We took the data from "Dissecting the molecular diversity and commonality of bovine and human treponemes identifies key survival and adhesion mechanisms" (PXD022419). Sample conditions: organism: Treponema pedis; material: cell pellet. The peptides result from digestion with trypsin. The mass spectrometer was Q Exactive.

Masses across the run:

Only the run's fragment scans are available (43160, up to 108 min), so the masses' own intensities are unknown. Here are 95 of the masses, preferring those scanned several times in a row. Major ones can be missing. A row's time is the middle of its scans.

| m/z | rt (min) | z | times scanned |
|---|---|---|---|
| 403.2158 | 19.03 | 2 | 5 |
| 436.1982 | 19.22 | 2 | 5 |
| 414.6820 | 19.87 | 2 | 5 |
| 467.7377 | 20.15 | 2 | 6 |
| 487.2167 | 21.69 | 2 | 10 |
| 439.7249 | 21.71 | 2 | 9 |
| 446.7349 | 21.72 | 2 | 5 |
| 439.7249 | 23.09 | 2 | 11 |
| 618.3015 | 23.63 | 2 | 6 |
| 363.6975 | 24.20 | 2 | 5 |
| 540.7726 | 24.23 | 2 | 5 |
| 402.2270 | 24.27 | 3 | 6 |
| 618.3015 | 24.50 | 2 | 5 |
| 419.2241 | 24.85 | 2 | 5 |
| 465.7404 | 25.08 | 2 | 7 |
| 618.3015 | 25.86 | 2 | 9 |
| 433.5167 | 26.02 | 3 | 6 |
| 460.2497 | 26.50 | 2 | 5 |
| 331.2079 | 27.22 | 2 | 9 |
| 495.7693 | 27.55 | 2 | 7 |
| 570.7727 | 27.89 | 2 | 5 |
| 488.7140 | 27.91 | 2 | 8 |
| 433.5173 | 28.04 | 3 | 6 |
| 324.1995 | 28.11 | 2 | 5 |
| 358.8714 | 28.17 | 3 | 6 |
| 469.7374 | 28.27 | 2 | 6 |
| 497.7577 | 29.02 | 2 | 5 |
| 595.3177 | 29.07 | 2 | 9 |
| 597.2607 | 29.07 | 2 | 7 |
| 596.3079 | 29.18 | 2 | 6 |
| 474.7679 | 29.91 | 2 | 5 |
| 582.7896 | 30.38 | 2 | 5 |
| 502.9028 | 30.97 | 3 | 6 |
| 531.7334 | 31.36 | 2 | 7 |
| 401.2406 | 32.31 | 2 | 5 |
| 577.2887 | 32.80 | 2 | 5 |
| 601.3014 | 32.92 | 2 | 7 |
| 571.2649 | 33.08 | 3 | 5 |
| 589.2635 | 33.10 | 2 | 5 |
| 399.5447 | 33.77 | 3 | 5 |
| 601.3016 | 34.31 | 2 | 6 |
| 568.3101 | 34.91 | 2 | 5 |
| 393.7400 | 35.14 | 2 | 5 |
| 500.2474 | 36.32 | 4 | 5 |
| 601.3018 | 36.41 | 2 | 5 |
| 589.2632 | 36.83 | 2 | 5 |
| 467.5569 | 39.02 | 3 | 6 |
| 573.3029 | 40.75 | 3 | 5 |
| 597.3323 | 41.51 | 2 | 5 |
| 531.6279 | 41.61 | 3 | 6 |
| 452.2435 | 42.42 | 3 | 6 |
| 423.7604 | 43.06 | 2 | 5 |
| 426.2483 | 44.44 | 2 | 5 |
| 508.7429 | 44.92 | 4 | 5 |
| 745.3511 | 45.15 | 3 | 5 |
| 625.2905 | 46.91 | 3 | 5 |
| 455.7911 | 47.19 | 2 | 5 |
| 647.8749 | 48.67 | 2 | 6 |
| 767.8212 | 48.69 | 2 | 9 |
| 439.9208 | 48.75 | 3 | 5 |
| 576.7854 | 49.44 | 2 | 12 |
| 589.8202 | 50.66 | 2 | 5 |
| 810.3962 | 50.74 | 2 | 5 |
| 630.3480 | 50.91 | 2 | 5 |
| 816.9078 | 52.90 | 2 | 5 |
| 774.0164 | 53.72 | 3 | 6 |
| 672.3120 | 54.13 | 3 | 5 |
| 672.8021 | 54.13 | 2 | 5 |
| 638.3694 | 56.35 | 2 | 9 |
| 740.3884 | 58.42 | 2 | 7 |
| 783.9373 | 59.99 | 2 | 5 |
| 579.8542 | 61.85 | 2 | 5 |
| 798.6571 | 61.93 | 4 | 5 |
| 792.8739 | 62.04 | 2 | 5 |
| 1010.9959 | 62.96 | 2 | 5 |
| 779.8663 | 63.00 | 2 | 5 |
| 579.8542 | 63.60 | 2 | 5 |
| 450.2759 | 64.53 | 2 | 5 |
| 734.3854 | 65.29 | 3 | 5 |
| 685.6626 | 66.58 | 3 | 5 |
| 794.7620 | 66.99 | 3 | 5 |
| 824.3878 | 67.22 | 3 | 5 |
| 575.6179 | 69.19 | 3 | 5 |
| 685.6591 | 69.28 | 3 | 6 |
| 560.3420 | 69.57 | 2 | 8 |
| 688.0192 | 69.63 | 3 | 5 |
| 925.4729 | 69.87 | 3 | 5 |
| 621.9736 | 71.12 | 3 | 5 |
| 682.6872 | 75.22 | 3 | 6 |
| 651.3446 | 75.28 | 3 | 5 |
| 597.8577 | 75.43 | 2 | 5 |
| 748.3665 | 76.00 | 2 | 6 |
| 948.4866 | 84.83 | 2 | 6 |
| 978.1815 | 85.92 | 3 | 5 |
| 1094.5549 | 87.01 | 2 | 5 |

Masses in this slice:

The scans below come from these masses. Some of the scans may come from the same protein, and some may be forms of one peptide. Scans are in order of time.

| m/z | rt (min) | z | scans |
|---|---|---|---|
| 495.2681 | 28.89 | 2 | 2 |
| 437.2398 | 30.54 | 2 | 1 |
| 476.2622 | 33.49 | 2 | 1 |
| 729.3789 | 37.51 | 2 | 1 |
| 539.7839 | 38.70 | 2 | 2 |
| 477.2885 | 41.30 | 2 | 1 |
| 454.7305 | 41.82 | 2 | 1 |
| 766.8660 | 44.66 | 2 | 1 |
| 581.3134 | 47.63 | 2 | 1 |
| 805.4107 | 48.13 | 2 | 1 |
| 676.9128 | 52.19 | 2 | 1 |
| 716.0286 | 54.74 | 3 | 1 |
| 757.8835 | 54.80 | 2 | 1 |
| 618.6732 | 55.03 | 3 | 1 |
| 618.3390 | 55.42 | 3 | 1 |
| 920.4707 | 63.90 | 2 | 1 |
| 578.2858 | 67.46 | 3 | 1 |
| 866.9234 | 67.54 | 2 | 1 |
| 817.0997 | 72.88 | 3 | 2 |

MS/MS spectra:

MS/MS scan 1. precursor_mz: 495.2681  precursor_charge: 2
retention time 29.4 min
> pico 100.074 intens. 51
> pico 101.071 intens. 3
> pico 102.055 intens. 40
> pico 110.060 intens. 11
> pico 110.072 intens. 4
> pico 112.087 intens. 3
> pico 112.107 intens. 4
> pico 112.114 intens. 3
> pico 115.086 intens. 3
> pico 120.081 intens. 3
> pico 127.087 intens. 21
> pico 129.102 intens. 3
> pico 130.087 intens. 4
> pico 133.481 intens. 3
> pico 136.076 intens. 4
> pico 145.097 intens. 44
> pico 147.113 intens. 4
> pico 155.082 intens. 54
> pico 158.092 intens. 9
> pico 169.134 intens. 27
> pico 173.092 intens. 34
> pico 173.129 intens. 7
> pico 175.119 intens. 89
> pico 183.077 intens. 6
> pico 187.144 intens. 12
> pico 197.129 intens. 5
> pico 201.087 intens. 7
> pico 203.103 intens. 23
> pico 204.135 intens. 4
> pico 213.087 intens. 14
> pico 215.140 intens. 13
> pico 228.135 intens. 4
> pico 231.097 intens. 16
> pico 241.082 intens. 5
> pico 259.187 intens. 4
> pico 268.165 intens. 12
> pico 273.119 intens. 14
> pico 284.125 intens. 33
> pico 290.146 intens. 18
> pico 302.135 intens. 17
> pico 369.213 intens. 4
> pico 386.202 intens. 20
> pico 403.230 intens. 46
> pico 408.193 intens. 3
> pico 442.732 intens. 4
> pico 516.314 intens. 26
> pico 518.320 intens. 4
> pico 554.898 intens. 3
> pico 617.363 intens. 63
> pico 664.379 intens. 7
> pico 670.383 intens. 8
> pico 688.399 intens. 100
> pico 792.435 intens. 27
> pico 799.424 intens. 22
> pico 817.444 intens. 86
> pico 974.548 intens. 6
What each peak is: y1 = 175.119 | y2 = 290.146 | y3 = 403.230 | y4 = 516.314 | y5 = 617.363 | y6 = 688.399 | y7 = 817.444 | b2 = 173.092 | b3 = 302.135 | y1-NH3 = 158.092 | y2-NH3 = 273.119 | y3-NH3 = 386.202 | y6-H2O = 670.383 | y7-H2O = 799.424 | b2-H2O = 155.082 | b3-H2O = 284.125 | a2 = 145.097 | EA-H2O internal = 183.077 | TI-CO internal = 187.144 | TI-H2O internal = 197.129 | EA internal = 201.087 | TE-CO internal = 203.103 | TE-H2O internal = 213.087 | TI internal = 215.140 | TE internal = 231.097 | imm. E = 102.055 | imm. R-NH3 = 112.087
Proposed peptide: ATEATILDR
Probability correct: 99%
Source protein: DUF1015 domain-containing protein (TPE_1961, S5ZVT9, Treponema pedis)

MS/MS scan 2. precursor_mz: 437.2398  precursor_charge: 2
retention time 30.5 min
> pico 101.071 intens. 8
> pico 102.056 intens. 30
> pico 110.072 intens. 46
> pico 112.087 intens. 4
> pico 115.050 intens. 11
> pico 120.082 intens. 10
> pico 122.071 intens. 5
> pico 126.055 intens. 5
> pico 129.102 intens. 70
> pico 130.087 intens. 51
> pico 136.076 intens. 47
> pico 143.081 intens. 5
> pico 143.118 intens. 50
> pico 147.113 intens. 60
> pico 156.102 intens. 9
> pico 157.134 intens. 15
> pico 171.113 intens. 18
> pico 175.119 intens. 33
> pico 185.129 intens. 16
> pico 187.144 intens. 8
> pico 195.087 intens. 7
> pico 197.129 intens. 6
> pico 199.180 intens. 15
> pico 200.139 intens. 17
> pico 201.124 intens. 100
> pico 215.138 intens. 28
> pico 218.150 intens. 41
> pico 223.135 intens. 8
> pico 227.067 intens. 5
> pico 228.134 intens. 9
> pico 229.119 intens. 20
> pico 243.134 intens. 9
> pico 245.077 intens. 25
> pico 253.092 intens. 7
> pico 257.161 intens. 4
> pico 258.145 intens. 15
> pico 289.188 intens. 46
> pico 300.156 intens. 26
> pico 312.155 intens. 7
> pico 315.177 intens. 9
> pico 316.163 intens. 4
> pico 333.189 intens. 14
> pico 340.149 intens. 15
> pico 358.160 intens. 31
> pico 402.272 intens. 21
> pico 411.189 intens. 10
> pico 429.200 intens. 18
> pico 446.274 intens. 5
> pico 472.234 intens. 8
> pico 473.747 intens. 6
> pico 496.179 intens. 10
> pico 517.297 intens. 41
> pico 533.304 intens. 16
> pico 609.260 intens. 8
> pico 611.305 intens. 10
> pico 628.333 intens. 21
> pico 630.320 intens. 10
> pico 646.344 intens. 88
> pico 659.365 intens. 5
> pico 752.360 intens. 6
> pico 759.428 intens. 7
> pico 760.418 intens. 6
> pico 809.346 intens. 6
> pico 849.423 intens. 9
What each peak is: y1 = 147.113 | y2 = 218.150 | y3 = 289.188 | y4 = 402.272 | y5 = 517.297 | y6 = 646.344 | y7 = 759.428 | b2 = 115.050 | b3 = 228.134 | y1-H2O = 129.102 | y1-NH3 = 130.087 | y2-NH3 = 201.124 | y6-H2O = 628.333 | a3 = 200.139 | AA internal = 143.081 | GL-CO internal = 143.118 | IA-CO internal = 157.134 | GL internal = 171.113 | IA internal = 185.129 | LE-CO internal = 215.138 | ED-H2O internal = 227.067 | DI internal = 229.119 | LE internal = 243.134 | ED internal = 245.077 | GLE internal = 300.156 | LED-H2O internal = 340.149 | LED internal = 358.160 | EDIA internal = 429.200 | imm. E = 102.056
Proposed peptide: GGLEDIAAK
Probability correct: 99%
Source protein: ABC-2 type transport system permease protein (TPE_1558, S6A077, Treponema pedis)

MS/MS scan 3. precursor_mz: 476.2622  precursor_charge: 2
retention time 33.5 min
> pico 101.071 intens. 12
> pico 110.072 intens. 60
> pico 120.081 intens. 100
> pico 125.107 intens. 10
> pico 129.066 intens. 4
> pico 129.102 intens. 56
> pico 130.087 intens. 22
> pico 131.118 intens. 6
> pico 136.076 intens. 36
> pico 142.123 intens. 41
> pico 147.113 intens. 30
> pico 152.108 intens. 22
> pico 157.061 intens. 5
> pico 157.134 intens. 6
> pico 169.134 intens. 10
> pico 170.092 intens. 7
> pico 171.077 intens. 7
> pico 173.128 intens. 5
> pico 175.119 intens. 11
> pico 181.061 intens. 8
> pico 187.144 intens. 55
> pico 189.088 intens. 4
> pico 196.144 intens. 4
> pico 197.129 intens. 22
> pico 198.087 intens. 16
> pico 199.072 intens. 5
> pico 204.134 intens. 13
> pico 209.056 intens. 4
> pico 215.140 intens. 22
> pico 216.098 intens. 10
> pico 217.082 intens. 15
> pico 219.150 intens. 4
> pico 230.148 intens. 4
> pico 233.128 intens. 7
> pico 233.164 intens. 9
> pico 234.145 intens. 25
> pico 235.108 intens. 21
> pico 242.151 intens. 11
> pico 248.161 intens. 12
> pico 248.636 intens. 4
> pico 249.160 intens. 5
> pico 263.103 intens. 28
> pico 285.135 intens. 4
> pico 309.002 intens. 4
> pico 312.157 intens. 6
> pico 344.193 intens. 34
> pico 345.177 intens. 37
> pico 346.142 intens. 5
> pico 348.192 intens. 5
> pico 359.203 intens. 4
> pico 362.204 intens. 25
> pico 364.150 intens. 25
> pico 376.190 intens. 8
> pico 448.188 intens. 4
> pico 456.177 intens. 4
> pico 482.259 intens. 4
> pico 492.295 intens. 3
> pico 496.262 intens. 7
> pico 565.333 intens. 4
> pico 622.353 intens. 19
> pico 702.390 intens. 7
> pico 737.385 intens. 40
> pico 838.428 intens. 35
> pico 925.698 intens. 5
What each peak is: y1 = 147.113 | y2 = 234.145 | y3 = 362.204 | y5 = 622.353 | y6 = 737.385 | y7 = 838.428 | b2 = 215.140 | y1-H2O = 129.102 | y1-NH3 = 130.087 | y3-H2O = 344.193 | y3-NH3 = 345.177 | b2-H2O = 197.129 | b3-H2O = 312.157 | a2 = 187.144 | TD-CO internal = 189.088 | QS-H2O internal = 198.087 | TD-H2O internal = 199.072 | QS internal = 216.098 | TD internal = 217.082 | DF-CO internal = 235.108 | IQ internal = 242.151 | DF internal = 263.103 | TDF-H2O internal = 346.142 | TDF internal = 364.150 | DFI internal = 376.190 | imm. Q = 101.071 | imm. F = 120.081
Proposed peptide: LTDFIQSK
Probability correct: 95%
Source protein: DUF1015 domain-containing protein (TPE_1961, S5ZVT9, Treponema pedis)

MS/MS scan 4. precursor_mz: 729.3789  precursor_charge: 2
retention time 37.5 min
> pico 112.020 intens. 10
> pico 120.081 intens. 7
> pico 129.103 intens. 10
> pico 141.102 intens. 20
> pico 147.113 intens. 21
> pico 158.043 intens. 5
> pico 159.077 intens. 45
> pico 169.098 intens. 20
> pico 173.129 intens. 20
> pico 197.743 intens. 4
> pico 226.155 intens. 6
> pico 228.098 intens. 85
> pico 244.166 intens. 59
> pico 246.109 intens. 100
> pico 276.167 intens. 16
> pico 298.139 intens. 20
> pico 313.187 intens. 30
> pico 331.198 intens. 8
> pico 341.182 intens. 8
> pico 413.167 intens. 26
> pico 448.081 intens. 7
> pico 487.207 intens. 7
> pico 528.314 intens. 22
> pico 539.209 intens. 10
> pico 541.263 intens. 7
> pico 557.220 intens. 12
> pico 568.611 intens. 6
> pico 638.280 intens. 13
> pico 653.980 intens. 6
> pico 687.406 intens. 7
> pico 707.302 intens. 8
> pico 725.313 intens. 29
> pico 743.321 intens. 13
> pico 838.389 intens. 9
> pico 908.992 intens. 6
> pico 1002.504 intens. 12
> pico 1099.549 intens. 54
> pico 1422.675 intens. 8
What each peak is: y1 = 147.113 | y2 = 244.166 | y7 = 687.406 | y10 = 1002.504 | b2 = 159.077 | b3 = 246.109 | y1-H2O = 129.103 | y2-H2O = 226.155 | b3-H2O = 228.098 | b4-H2O = 341.182 | PA-CO internal = 141.102 | PA internal = 169.098 | PAE internal = 298.139 | PAED internal = 413.167 | PAEDGS internal = 557.220
Proposed peptide: TGSIPAEDGSVSIPK
Probability correct: 99%
Source protein: DUF1015 domain-containing protein (TPE_1961, S5ZVT9, Treponema pedis)

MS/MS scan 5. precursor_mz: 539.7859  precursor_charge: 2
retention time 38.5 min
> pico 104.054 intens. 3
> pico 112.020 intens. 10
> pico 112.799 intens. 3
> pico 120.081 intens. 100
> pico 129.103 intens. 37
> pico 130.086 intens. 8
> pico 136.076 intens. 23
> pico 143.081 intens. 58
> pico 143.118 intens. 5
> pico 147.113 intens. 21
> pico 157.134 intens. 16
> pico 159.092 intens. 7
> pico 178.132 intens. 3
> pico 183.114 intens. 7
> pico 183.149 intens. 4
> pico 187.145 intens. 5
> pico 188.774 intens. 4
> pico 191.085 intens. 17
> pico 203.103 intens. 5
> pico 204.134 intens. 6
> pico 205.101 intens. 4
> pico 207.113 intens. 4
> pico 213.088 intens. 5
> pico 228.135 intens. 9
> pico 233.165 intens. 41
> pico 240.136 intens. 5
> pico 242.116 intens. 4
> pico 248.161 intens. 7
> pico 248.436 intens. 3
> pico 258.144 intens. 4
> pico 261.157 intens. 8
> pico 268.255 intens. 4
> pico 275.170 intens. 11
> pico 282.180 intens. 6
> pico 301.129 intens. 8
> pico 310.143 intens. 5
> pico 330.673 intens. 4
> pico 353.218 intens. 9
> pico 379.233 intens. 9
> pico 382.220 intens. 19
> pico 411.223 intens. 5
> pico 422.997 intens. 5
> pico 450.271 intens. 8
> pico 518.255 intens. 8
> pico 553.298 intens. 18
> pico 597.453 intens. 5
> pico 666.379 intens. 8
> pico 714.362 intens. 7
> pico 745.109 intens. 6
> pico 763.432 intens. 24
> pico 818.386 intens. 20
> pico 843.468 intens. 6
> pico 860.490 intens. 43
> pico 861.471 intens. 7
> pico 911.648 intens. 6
What each peak is: y1 = 147.113 | y2 = 248.161 | y3 = 411.223 | y5 = 553.298 | y6 = 666.379 | y7 = 763.432 | y7++ = 382.220 | y8 = 860.490 | y1-H2O = 129.103 | y1-NH3 = 130.086 | y8-NH3 = 843.468 | a2 = 191.085 | PLA internal = 282.180 | PLAA internal = 353.218 | PPLA internal = 379.233 | PPLAA internal = 450.271 | imm. M = 104.054 | imm. Y = 136.076
Proposed peptide: SMPPLAAYTK
Probability correct: 99%
Source protein: ABC-2 type transport system permease protein (TPE_1558, S6A077, Treponema pedis)

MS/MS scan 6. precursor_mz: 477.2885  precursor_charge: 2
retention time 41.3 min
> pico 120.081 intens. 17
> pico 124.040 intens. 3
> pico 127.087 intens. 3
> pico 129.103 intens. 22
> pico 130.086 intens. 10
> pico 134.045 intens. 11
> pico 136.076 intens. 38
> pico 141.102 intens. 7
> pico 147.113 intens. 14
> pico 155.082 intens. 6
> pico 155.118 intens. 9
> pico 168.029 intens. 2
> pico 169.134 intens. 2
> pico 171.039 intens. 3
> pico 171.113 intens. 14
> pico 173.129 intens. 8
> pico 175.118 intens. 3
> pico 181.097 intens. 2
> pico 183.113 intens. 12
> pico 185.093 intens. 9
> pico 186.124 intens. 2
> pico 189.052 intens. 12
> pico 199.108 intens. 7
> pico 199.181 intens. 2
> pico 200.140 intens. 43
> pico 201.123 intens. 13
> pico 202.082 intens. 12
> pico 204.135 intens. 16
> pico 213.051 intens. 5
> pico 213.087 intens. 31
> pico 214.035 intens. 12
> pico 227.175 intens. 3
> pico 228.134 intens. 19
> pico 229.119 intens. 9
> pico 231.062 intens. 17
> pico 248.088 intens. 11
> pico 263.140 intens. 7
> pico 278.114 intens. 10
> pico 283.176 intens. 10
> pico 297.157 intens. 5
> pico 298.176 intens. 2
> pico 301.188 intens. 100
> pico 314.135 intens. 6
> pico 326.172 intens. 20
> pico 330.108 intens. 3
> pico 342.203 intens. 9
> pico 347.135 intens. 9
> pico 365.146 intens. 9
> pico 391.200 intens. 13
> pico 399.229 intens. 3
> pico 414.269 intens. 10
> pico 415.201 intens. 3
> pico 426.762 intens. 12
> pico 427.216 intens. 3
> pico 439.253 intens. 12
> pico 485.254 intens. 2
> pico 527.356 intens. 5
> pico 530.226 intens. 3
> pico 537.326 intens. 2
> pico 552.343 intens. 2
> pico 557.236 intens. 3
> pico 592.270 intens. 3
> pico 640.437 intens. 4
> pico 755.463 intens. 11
What each peak is: y1 = 147.113 | y2 = 204.135 | y3 = 301.188 | y4 = 414.269 | y5 = 527.356 | y6 = 640.437 | y7 = 755.463 | y8++ = 426.762 | b2 = 199.108 | b3 = 314.135 | b4 = 427.216 | y1-H2O = 129.103 | y1-NH3 = 130.086 | y2-H2O = 186.124 | y3-H2O = 283.176 | b2-H2O = 181.097 | a2 = 171.113 | PDI internal = 326.172 | DIL internal = 342.203 | PDIL internal = 439.253 | PDILL internal = 552.343
Proposed peptide: TPDILLPGK
Probability correct: 99%
Source protein: DUF1015 domain-containing protein (TPE_1961, S5ZVT9, Treponema pedis)

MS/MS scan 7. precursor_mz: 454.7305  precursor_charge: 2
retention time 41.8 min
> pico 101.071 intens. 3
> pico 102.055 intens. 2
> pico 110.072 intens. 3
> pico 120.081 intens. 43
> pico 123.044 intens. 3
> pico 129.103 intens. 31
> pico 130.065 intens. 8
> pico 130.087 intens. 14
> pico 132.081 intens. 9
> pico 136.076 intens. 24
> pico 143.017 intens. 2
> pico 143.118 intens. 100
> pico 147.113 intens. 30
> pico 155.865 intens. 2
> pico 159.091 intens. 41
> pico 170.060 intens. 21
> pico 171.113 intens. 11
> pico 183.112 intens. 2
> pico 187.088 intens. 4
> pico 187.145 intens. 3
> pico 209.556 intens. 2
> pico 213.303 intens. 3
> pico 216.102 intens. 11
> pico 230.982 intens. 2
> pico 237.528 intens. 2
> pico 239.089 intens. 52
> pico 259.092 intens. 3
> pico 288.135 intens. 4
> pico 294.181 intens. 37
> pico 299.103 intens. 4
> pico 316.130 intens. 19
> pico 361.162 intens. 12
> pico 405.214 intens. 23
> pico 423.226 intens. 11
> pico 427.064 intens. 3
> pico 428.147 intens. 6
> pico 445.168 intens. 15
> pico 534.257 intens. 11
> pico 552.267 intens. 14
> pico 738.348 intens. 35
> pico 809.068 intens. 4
What each peak is: y1 = 147.113 | y2 = 294.181 | y3 = 423.226 | y4 = 552.267 | y5 = 738.348 | b2 = 171.113 | y1-H2O = 129.103 | y1-NH3 = 130.087 | y3-H2O = 405.214 | y4-H2O = 534.257 | y5-NH3++ = 361.162 | a2 = 143.118 | EE internal = 259.092 | WE-CO internal = 288.135 | WE internal = 316.130 | imm. E = 102.055 | imm. F = 120.081 | imm. W = 159.091
Proposed peptide: AVWEEFK
Probability correct: 99%
Source protein: DUF1015 domain-containing protein (TPE_1961, S5ZVT9, Treponema pedis)

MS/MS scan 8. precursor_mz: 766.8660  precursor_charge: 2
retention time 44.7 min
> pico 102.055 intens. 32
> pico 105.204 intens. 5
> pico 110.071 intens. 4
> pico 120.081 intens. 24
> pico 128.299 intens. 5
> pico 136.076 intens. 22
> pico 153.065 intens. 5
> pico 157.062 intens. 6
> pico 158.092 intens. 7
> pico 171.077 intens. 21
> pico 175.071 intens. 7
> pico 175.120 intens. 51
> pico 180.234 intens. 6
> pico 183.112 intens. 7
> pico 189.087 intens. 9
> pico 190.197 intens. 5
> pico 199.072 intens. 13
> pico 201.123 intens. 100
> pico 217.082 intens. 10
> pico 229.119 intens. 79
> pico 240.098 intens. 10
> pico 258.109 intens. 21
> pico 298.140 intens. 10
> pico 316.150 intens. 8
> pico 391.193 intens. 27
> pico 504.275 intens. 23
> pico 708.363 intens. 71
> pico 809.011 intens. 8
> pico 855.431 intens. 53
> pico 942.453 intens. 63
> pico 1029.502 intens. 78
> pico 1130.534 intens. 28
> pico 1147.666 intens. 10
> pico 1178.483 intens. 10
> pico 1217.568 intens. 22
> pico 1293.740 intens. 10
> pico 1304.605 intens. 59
What each peak is: y1 = 175.120 | y3 = 391.193 | y4 = 504.275 | y6 = 708.363 | y7 = 855.431 | y8 = 942.453 | y9 = 1029.502 | y10 = 1130.534 | y11 = 1217.568 | y12 = 1304.605 | b2 = 229.119 | b3 = 316.150 | y1-NH3 = 158.092 | b3-H2O = 298.140 | a2 = 201.123 | SS-H2O internal = 157.062 | ST-H2O internal = 171.077 | SS internal = 175.071 | ST internal = 189.087 | ES-H2O internal = 199.072 | ES internal = 217.082 | imm. E = 102.055 | imm. F = 120.081
Proposed peptide: VESSTSSFGFISER
Probability correct: 99%
Source protein: DUF1015 domain-containing protein (TPE_1961, S5ZVT9, Treponema pedis)

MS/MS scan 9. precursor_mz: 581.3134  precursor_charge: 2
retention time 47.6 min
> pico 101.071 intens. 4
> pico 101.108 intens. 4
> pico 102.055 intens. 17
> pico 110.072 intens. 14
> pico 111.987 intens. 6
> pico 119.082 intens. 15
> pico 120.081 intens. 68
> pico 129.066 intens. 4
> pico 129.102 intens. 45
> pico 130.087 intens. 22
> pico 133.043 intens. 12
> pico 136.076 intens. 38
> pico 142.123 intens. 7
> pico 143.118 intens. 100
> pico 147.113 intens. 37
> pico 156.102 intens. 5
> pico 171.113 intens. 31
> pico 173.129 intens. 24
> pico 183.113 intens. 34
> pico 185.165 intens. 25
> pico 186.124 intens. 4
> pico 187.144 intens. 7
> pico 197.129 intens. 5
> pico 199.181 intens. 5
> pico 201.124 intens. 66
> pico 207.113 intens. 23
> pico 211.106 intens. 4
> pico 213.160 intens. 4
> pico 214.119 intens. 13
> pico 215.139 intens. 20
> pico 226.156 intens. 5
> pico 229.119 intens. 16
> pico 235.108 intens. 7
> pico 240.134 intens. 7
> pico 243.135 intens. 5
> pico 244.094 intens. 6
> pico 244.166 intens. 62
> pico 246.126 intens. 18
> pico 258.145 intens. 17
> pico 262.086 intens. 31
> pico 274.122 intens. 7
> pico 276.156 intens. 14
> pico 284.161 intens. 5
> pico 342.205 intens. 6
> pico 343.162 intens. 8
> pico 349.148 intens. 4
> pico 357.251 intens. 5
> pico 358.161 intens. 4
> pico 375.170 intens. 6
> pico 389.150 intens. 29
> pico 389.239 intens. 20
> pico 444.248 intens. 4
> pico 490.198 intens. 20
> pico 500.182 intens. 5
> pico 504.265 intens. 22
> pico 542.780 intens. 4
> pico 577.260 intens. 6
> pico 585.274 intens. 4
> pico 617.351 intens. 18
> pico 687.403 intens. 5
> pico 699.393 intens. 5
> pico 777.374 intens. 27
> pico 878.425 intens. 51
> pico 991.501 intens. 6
What each peak is: y1 = 147.113 | y2 = 276.156 | y3 = 389.239 | y4 = 504.265 | y5 = 617.351 | y6 = 777.374 | y7 = 878.425 | y8 = 991.501 | b2 = 171.113 | y1-H2O = 129.102 | y1-NH3 = 130.087 | y2-H2O = 258.145 | a2 = 143.118 | IDL internal = 342.205 | DLE internal = 358.161 | ITC[+57.0215] internal = 375.170 | C[+57.0215]ID internal = 389.150 | TC[+57.0215]ID internal = 490.198 | imm. K = 101.108 | imm. E = 102.055 | imm. C(cam) = 133.043
Proposed peptide: GLITC[+57.0215]IDLEK
Probability correct: 99%
Source protein: DUF1015 domain-containing protein (TPE_1961, S5ZVT9, Treponema pedis)

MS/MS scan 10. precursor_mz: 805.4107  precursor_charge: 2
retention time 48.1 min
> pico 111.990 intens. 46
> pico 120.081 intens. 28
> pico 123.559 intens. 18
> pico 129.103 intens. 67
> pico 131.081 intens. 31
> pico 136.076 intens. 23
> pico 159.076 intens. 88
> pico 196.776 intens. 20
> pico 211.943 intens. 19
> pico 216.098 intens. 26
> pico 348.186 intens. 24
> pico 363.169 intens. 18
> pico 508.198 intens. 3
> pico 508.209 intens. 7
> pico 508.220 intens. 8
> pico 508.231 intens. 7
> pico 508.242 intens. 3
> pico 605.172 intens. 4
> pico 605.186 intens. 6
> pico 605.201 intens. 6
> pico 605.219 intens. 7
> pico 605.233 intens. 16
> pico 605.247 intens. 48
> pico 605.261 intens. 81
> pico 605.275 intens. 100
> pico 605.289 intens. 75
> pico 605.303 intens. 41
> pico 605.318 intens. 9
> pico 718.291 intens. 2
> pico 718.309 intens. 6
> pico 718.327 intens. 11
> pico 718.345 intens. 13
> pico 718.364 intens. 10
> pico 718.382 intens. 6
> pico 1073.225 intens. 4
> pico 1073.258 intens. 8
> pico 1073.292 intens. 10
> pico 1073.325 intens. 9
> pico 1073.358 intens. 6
What each peak is: y4 = 348.186 | y5 = 508.220 | y6 = 605.275 | y7 = 718.364 | b2 = 159.076 | b3 = 216.098 | y1-H2O = 129.103 | a2 = 131.081 | GTGF internal = 363.169 | imm. F = 120.081
Proposed peptide: SAGTGFGTIVLPC[+57.0215]GSGK picked at isotope +1
Probability correct: 90%
Source protein: a variant or close relative of DNA 3'-5' helicase (FUT82_10320, A0A0B7GW50, Treponema phagedenis)

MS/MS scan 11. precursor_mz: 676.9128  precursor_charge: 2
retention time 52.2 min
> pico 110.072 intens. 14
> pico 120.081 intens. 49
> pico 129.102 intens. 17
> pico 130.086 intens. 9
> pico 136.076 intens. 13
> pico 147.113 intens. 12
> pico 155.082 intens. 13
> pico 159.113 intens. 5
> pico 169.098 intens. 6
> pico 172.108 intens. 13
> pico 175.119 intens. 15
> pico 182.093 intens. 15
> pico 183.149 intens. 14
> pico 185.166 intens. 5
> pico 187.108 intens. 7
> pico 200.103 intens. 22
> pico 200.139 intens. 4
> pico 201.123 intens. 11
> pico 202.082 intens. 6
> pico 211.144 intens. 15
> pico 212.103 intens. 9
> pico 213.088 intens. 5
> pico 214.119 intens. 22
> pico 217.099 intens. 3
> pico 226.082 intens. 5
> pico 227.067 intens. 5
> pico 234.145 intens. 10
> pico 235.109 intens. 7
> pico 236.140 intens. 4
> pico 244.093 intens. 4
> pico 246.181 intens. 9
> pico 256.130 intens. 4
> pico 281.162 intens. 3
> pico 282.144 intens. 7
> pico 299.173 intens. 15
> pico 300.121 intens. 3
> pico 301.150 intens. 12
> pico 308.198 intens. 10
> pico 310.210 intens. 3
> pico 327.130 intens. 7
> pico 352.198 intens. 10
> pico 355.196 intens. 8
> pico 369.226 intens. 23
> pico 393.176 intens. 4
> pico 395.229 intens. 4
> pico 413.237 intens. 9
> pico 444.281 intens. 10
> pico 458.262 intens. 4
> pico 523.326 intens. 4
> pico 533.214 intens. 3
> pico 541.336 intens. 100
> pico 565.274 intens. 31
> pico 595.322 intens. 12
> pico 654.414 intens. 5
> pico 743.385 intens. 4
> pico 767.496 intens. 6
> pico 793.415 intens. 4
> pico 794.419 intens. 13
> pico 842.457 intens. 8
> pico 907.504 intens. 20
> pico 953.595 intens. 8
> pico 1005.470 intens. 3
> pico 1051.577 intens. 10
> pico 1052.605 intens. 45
What each peak is: y1 = 147.113 | y2 = 234.145 | y4 = 444.281 | y5 = 541.336 | y6 = 654.414 | y7 = 767.496 | y9 = 953.595 | b2 = 214.119 | b3 = 301.150 | y1-H2O = 129.102 | y1-NH3 = 130.086 | y5-H2O = 523.326 | LPP internal = 308.198 | PPIS internal = 395.229
Proposed peptide: VNSVSVLLPPISK
Probability correct: 99%
Source protein: DUF1015 domain-containing protein (TPE_1961, S5ZVT9, Treponema pedis)

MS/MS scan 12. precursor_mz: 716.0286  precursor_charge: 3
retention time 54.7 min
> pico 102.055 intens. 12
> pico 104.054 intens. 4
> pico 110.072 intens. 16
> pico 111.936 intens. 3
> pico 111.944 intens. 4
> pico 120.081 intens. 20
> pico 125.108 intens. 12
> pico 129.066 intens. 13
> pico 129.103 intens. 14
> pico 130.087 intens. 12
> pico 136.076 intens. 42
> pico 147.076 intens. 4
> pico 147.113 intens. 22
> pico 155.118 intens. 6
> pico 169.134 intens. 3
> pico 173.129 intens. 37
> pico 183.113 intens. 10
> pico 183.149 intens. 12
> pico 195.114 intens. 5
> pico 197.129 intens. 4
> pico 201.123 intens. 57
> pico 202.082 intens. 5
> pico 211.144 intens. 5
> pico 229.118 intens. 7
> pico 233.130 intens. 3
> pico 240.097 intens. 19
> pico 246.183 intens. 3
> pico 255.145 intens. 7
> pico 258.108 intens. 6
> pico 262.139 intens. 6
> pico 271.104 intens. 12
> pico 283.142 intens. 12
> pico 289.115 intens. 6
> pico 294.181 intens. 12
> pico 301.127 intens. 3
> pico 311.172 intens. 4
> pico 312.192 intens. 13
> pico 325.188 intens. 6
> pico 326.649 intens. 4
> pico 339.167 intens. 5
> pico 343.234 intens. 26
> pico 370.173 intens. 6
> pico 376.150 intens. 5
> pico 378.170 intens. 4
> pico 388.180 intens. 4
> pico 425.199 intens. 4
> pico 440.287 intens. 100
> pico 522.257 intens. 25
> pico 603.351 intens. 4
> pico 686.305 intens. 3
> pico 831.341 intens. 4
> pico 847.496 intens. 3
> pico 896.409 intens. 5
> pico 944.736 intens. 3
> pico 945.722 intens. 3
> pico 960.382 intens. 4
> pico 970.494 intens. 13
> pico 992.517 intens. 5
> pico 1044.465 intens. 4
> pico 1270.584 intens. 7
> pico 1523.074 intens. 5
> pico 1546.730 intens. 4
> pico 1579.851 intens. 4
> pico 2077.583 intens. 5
What each peak is: y1 = 147.113 | y2 = 246.183 | y3 = 343.234 | y4 = 440.287 | y5 = 603.351 | y8 = 970.494 | y12 = 1546.730 | b2 = 201.123 | y1-H2O = 129.103 | y1-NH3 = 130.087 | b2-H2O = 183.113 | a2 = 173.129 | PV-CO internal = 169.134 | PP internal = 195.114 | PV internal = 197.129 | SGG internal = 202.082 | SGGS internal = 289.115 | PPV internal = 294.181 | imm. E = 102.055 | imm. H = 110.072 | imm. F = 120.081 | imm. Y = 136.076
Proposed peptide: LSGGSVVFEHYGYFYPPVK
Probability correct: 90%
Source protein: ABC-2 type transport system permease protein (TPE_1558, S6A077, Treponema pedis)

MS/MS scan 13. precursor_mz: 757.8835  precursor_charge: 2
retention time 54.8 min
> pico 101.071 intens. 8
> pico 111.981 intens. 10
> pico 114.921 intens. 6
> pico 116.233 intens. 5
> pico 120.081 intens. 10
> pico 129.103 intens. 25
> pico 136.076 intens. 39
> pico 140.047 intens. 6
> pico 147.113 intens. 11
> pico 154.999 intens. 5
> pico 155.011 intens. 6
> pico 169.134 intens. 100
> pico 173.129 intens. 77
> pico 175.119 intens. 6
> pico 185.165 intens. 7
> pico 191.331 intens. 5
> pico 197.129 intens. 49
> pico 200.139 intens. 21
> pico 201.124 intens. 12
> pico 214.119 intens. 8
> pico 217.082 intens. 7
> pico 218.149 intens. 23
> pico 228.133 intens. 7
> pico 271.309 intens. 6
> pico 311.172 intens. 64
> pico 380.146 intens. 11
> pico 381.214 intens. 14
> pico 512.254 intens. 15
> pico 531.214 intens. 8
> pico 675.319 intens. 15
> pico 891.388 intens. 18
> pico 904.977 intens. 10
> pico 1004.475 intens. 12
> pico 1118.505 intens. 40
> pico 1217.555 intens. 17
What each peak is: y1 = 147.113 | y2 = 218.149 | y3 = 381.214 | y4 = 512.254 | y5 = 675.319 | y7 = 891.388 | y8 = 1004.475 | b2 = 201.124 | y1-H2O = 129.103 | y2-H2O = 200.139 | a2 = 173.129 | PV-CO internal = 169.134 | PV internal = 197.129 | VN internal = 214.119 | SE internal = 217.082 | NI internal = 228.133 | PVN internal = 311.172 | SEY internal = 380.146 | imm. Y = 136.076
Proposed peptide: SLPVNISEYMYAK
Probability correct: 99%
Source protein: ABC-2 type transport system permease protein (TPE_1558, S6A077, Treponema pedis)

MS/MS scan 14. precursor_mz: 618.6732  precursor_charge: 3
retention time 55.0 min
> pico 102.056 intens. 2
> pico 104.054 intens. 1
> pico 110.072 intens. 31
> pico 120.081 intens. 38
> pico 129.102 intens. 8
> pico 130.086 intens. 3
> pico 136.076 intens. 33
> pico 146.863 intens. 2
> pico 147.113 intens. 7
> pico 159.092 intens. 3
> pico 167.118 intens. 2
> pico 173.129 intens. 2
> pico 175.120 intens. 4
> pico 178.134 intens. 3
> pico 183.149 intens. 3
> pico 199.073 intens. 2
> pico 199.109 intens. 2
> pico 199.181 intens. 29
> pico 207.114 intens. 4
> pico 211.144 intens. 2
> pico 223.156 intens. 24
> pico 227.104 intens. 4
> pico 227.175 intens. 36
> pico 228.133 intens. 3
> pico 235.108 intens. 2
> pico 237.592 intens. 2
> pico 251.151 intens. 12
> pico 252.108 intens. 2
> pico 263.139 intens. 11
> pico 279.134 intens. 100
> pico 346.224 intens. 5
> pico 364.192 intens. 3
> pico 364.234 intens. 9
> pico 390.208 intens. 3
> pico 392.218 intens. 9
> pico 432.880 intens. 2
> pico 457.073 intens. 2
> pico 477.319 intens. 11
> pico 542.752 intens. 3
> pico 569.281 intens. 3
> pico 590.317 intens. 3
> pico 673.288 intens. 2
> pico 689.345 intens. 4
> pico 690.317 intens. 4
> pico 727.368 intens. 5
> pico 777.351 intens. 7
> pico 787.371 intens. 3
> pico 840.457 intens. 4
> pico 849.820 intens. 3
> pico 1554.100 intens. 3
What each peak is: y1 = 147.113 | y5 = 590.317 | y6 = 727.368 | y6++ = 364.192 | y7 = 840.457 | b2 = 251.151 | b3 = 364.234 | b4 = 477.319 | y1-H2O = 129.102 | y1-NH3 = 130.086 | b3-H2O = 346.224 | a2 = 223.156 | LP-CO internal = 183.149 | PE-CO internal = 199.109 | II-CO internal = 199.181 | LP internal = 211.144 | PE internal = 227.104 | II internal = 227.175 | NL internal = 228.133 | HN internal = 252.108 | imm. E = 102.056 | imm. H = 110.072 | imm. F = 120.081 | imm. Y = 136.076
Proposed peptide: HIILPEFYLHNLSEK picked at isotope +1
Probability correct: 99%
Source protein: DUF1015 domain-containing protein (TPE_1961, S5ZVT9, Treponema pedis)

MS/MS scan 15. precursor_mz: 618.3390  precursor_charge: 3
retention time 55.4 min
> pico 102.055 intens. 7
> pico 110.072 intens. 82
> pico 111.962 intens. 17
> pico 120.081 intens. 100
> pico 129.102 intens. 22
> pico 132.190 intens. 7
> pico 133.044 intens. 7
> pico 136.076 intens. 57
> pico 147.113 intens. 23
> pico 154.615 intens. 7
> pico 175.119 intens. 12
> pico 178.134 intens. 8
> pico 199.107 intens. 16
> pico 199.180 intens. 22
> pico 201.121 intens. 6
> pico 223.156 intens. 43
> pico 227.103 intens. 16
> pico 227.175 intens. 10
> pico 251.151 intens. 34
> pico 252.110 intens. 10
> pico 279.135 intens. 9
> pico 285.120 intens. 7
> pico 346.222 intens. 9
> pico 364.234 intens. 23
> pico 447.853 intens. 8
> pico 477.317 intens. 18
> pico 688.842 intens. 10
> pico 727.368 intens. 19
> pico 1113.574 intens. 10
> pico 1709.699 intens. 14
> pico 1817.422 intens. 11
What each peak is: y1 = 147.113 | y6 = 727.368 | y11++ = 688.842 | b2 = 251.151 | b3 = 364.234 | b4 = 477.317 | y1-H2O = 129.102 | b3-H2O = 346.222 | a2 = 223.156 | PE-CO internal = 199.107 | II-CO internal = 199.180 | LS internal = 201.121 | PE internal = 227.103 | II internal = 227.175 | HN internal = 252.110 | imm. E = 102.055 | imm. H = 110.072 | imm. F = 120.081 | imm. Y = 136.076
Proposed peptide: HIILPEFYLHNLSEK
Probability correct: 85%
Source protein: DUF1015 domain-containing protein (TPE_1961, S5ZVT9, Treponema pedis)

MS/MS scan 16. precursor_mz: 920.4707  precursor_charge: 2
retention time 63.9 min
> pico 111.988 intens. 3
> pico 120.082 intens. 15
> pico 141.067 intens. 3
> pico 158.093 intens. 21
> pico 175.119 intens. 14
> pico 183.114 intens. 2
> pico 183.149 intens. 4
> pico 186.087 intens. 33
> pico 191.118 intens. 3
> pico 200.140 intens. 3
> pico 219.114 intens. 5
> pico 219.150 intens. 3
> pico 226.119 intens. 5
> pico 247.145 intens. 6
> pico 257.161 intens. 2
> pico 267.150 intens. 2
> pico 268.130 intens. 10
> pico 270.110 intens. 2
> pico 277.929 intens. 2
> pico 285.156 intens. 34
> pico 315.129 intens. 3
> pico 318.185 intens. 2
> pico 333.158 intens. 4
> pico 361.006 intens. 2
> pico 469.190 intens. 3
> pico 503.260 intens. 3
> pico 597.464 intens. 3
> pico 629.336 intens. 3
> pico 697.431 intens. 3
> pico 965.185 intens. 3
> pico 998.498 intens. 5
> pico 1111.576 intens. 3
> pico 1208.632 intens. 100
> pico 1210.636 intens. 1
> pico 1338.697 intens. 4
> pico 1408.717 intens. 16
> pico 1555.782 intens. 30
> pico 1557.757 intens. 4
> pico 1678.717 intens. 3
What each peak is: y1 = 175.119 | y8 = 998.498 | y9 = 1111.576 | y10 = 1208.632 | y12 = 1408.717 | y13 = 1555.782 | b2 = 186.087 | b3 = 285.156 | b5 = 503.260 | b3-NH3 = 268.130 | a2 = 158.093 | a3 = 257.161 | FA-CO internal = 191.118 | FA internal = 219.114 | VF-CO internal = 219.150 | VF internal = 247.145 | PISSMI internal = 629.336 | imm. F = 120.082
Proposed peptide: NAVFAEPISSMIYIER
Probability correct: 99%
Source protein: DUF1015 domain-containing protein (TPE_1961, S5ZVT9, Treponema pedis)

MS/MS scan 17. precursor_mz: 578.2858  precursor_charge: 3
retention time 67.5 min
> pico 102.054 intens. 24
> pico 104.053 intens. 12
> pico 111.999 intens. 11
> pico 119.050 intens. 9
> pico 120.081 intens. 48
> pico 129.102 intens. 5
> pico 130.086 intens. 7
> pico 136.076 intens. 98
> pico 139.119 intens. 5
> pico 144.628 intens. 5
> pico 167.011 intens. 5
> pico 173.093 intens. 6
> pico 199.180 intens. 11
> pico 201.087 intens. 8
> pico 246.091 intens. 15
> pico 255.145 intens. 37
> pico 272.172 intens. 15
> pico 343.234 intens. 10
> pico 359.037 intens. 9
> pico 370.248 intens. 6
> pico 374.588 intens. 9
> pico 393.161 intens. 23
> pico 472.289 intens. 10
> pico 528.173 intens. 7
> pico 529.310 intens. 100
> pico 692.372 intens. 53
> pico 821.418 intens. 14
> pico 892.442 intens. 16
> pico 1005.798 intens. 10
What each peak is: y2 = 272.172 | y4 = 472.289 | y5 = 529.310 | y6 = 692.372 | y7 = 821.418 | b2 = 246.091 | b3 = 393.161 | y2-NH3 = 255.145 | AE-CO internal = 173.093 | AE internal = 201.087 | imm. E = 102.054 | imm. M = 104.053 | imm. F = 120.081 | imm. Y = 136.076
Proposed peptide: MNFFSTIAEYGSLPR
Probability correct: 99%
Source protein: DUF1015 domain-containing protein (TPE_1961, S5ZVT9, Treponema pedis)

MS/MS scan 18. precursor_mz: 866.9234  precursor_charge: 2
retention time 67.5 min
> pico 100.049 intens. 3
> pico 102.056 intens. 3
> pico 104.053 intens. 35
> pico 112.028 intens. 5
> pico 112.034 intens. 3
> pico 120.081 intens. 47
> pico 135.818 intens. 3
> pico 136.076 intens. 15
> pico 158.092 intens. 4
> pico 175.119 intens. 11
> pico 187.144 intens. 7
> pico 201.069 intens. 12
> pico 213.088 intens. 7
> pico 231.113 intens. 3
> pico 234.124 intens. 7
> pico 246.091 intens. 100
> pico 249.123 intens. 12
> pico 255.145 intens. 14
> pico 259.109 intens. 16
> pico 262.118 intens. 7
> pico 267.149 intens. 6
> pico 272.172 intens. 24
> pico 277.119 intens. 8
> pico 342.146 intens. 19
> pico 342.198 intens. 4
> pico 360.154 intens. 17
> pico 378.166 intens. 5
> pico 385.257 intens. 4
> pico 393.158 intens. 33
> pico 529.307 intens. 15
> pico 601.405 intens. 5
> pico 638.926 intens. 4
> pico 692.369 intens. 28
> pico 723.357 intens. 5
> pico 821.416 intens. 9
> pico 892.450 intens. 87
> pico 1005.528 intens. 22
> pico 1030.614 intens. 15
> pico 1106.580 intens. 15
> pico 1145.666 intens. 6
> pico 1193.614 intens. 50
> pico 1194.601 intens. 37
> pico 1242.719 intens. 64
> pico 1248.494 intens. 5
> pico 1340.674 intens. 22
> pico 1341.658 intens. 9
The same neutral mass as scan 17, at another charge and at about the same time. The peaks in common include scan 17's b2, b3, y2, y5, y6 and y7.
What each peak is: y1 = 175.119 | y2 = 272.172 | y3 = 385.257 | y5 = 529.307 | y6 = 692.369 | y7 = 821.416 | y8 = 892.450 | y9 = 1005.528 | y10 = 1106.580 | y11 = 1193.614 | y12 = 1340.674 | b2 = 246.091 | b3 = 393.158 | y1-NH3 = 158.092 | y2-NH3 = 255.145 | NF-CO internal = 234.124 | NF internal = 262.118 | imm. E = 102.056 | imm. M = 104.053 | imm. F = 120.081 | imm. Y = 136.076
Proposed peptide: MNFFSTIAEYGSLPR
Probability correct: 99%
Source protein: DUF1015 domain-containing protein (TPE_1961, S5ZVT9, Treponema pedis)

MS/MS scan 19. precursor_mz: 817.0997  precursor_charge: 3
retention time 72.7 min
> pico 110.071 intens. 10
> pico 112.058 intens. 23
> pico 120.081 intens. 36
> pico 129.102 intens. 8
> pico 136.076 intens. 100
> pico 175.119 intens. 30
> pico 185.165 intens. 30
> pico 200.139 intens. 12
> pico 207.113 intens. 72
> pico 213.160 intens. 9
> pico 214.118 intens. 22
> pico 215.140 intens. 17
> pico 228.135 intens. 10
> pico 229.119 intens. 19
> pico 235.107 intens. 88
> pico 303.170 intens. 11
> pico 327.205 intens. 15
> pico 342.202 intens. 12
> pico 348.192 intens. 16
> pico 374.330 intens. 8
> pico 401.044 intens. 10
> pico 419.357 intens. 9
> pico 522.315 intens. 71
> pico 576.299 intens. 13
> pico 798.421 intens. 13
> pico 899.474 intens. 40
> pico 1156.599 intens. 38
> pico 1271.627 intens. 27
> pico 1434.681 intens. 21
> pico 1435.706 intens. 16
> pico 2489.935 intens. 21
What each peak is: y1 = 175.119 | y4 = 522.315 | y6 = 798.421 | y7 = 899.474 | y10 = 1156.599 | y11 = 1271.627 | y12 = 1434.681 | b2 = 235.107 | b3 = 348.192 | b5 = 576.299 | a2 = 207.113 | LV-CO internal = 185.165 | NL-CO internal = 200.139 | LV internal = 213.160 | VN internal = 214.118 | LT internal = 215.140 | NL internal = 228.135 | VE internal = 229.119 | LVE internal = 342.202 | imm. H = 110.071 | imm. F = 120.081 | imm. Y = 136.076
Proposed peptide: YALVEIVNLYDSGLTFEPIHR
Probability correct: 99%
Source protein: DUF1015 domain-containing protein (TPE_1961, S5ZVT9, Treponema pedis)

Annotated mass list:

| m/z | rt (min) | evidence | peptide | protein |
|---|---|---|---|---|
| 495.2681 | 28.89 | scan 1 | ATEATILDR | DUF1015 domain-containing protein (S5ZVT9) |
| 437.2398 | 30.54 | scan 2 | GGLEDIAAK | ABC-2 type transport system permease protein (S6A077) |
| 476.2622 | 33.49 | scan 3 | LTDFIQSK | DUF1015 domain-containing protein (S5ZVT9) |
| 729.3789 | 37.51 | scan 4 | TGSIPAEDGSVSIPK | DUF1015 domain-containing protein (S5ZVT9) |
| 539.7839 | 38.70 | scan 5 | SMPPLAAYTK | ABC-2 type transport system permease protein (S6A077) |
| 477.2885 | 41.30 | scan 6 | TPDILLPGK | DUF1015 domain-containing protein (S5ZVT9) |
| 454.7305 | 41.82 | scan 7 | AVWEEFK | DUF1015 domain-containing protein (S5ZVT9) |
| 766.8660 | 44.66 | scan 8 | VESSTSSFGFISER | DUF1015 domain-containing protein (S5ZVT9) |
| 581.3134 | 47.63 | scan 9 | GLITC[+57.0215]IDLEK | DUF1015 domain-containing protein (S5ZVT9) |
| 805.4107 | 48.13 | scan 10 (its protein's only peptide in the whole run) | SAGTGFGTIVLPC[+57.0215]GSGK picked at isotope +1 | a variant or close relative of DNA 3'-5' helicase (A0A0B7GW50) (rests on one peptide) |
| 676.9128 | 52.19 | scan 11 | VNSVSVLLPPISK | DUF1015 domain-containing protein (S5ZVT9) |
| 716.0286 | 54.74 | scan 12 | LSGGSVVFEHYGYFYPPVK | ABC-2 type transport system permease protein (S6A077) |
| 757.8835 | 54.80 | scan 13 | SLPVNISEYMYAK | ABC-2 type transport system permease protein (S6A077) |
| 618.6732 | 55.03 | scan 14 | HIILPEFYLHNLSEK picked at isotope +1 | DUF1015 domain-containing protein (S5ZVT9) |
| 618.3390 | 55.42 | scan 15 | HIILPEFYLHNLSEK | DUF1015 domain-containing protein (S5ZVT9) |
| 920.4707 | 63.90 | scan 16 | NAVFAEPISSMIYIER | DUF1015 domain-containing protein (S5ZVT9) |
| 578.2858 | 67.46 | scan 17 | MNFFSTIAEYGSLPR | DUF1015 domain-containing protein (S5ZVT9) |
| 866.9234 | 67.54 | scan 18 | MNFFSTIAEYGSLPR | DUF1015 domain-containing protein (S5ZVT9) |
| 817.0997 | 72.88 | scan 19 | YALVEIVNLYDSGLTFEPIHR | DUF1015 domain-containing protein (S5ZVT9) |

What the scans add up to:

- Scans 1, 3, 4, 6, 7, 8, 9, 11, 14, 15, 16, 17, 18 and 19: 12 peptides of DUF1015 domain-containing protein (TPE_1961, S5ZVT9, Treponema pedis). These scans cover residues 11-19, 56-70, 89-104, 114-123, 136-144, 250-256, 259-273, 282-302, 312-319, 337-350 and 398-425 of its 446 residues.
- Scans 2, 5, 12 and 13: 4 peptides of ABC-2 type transport system permease protein (TPE_1558, S6A077, Treponema pedis). These scans cover residues 226-253, 323-332 and 420-432 of its 566 residues.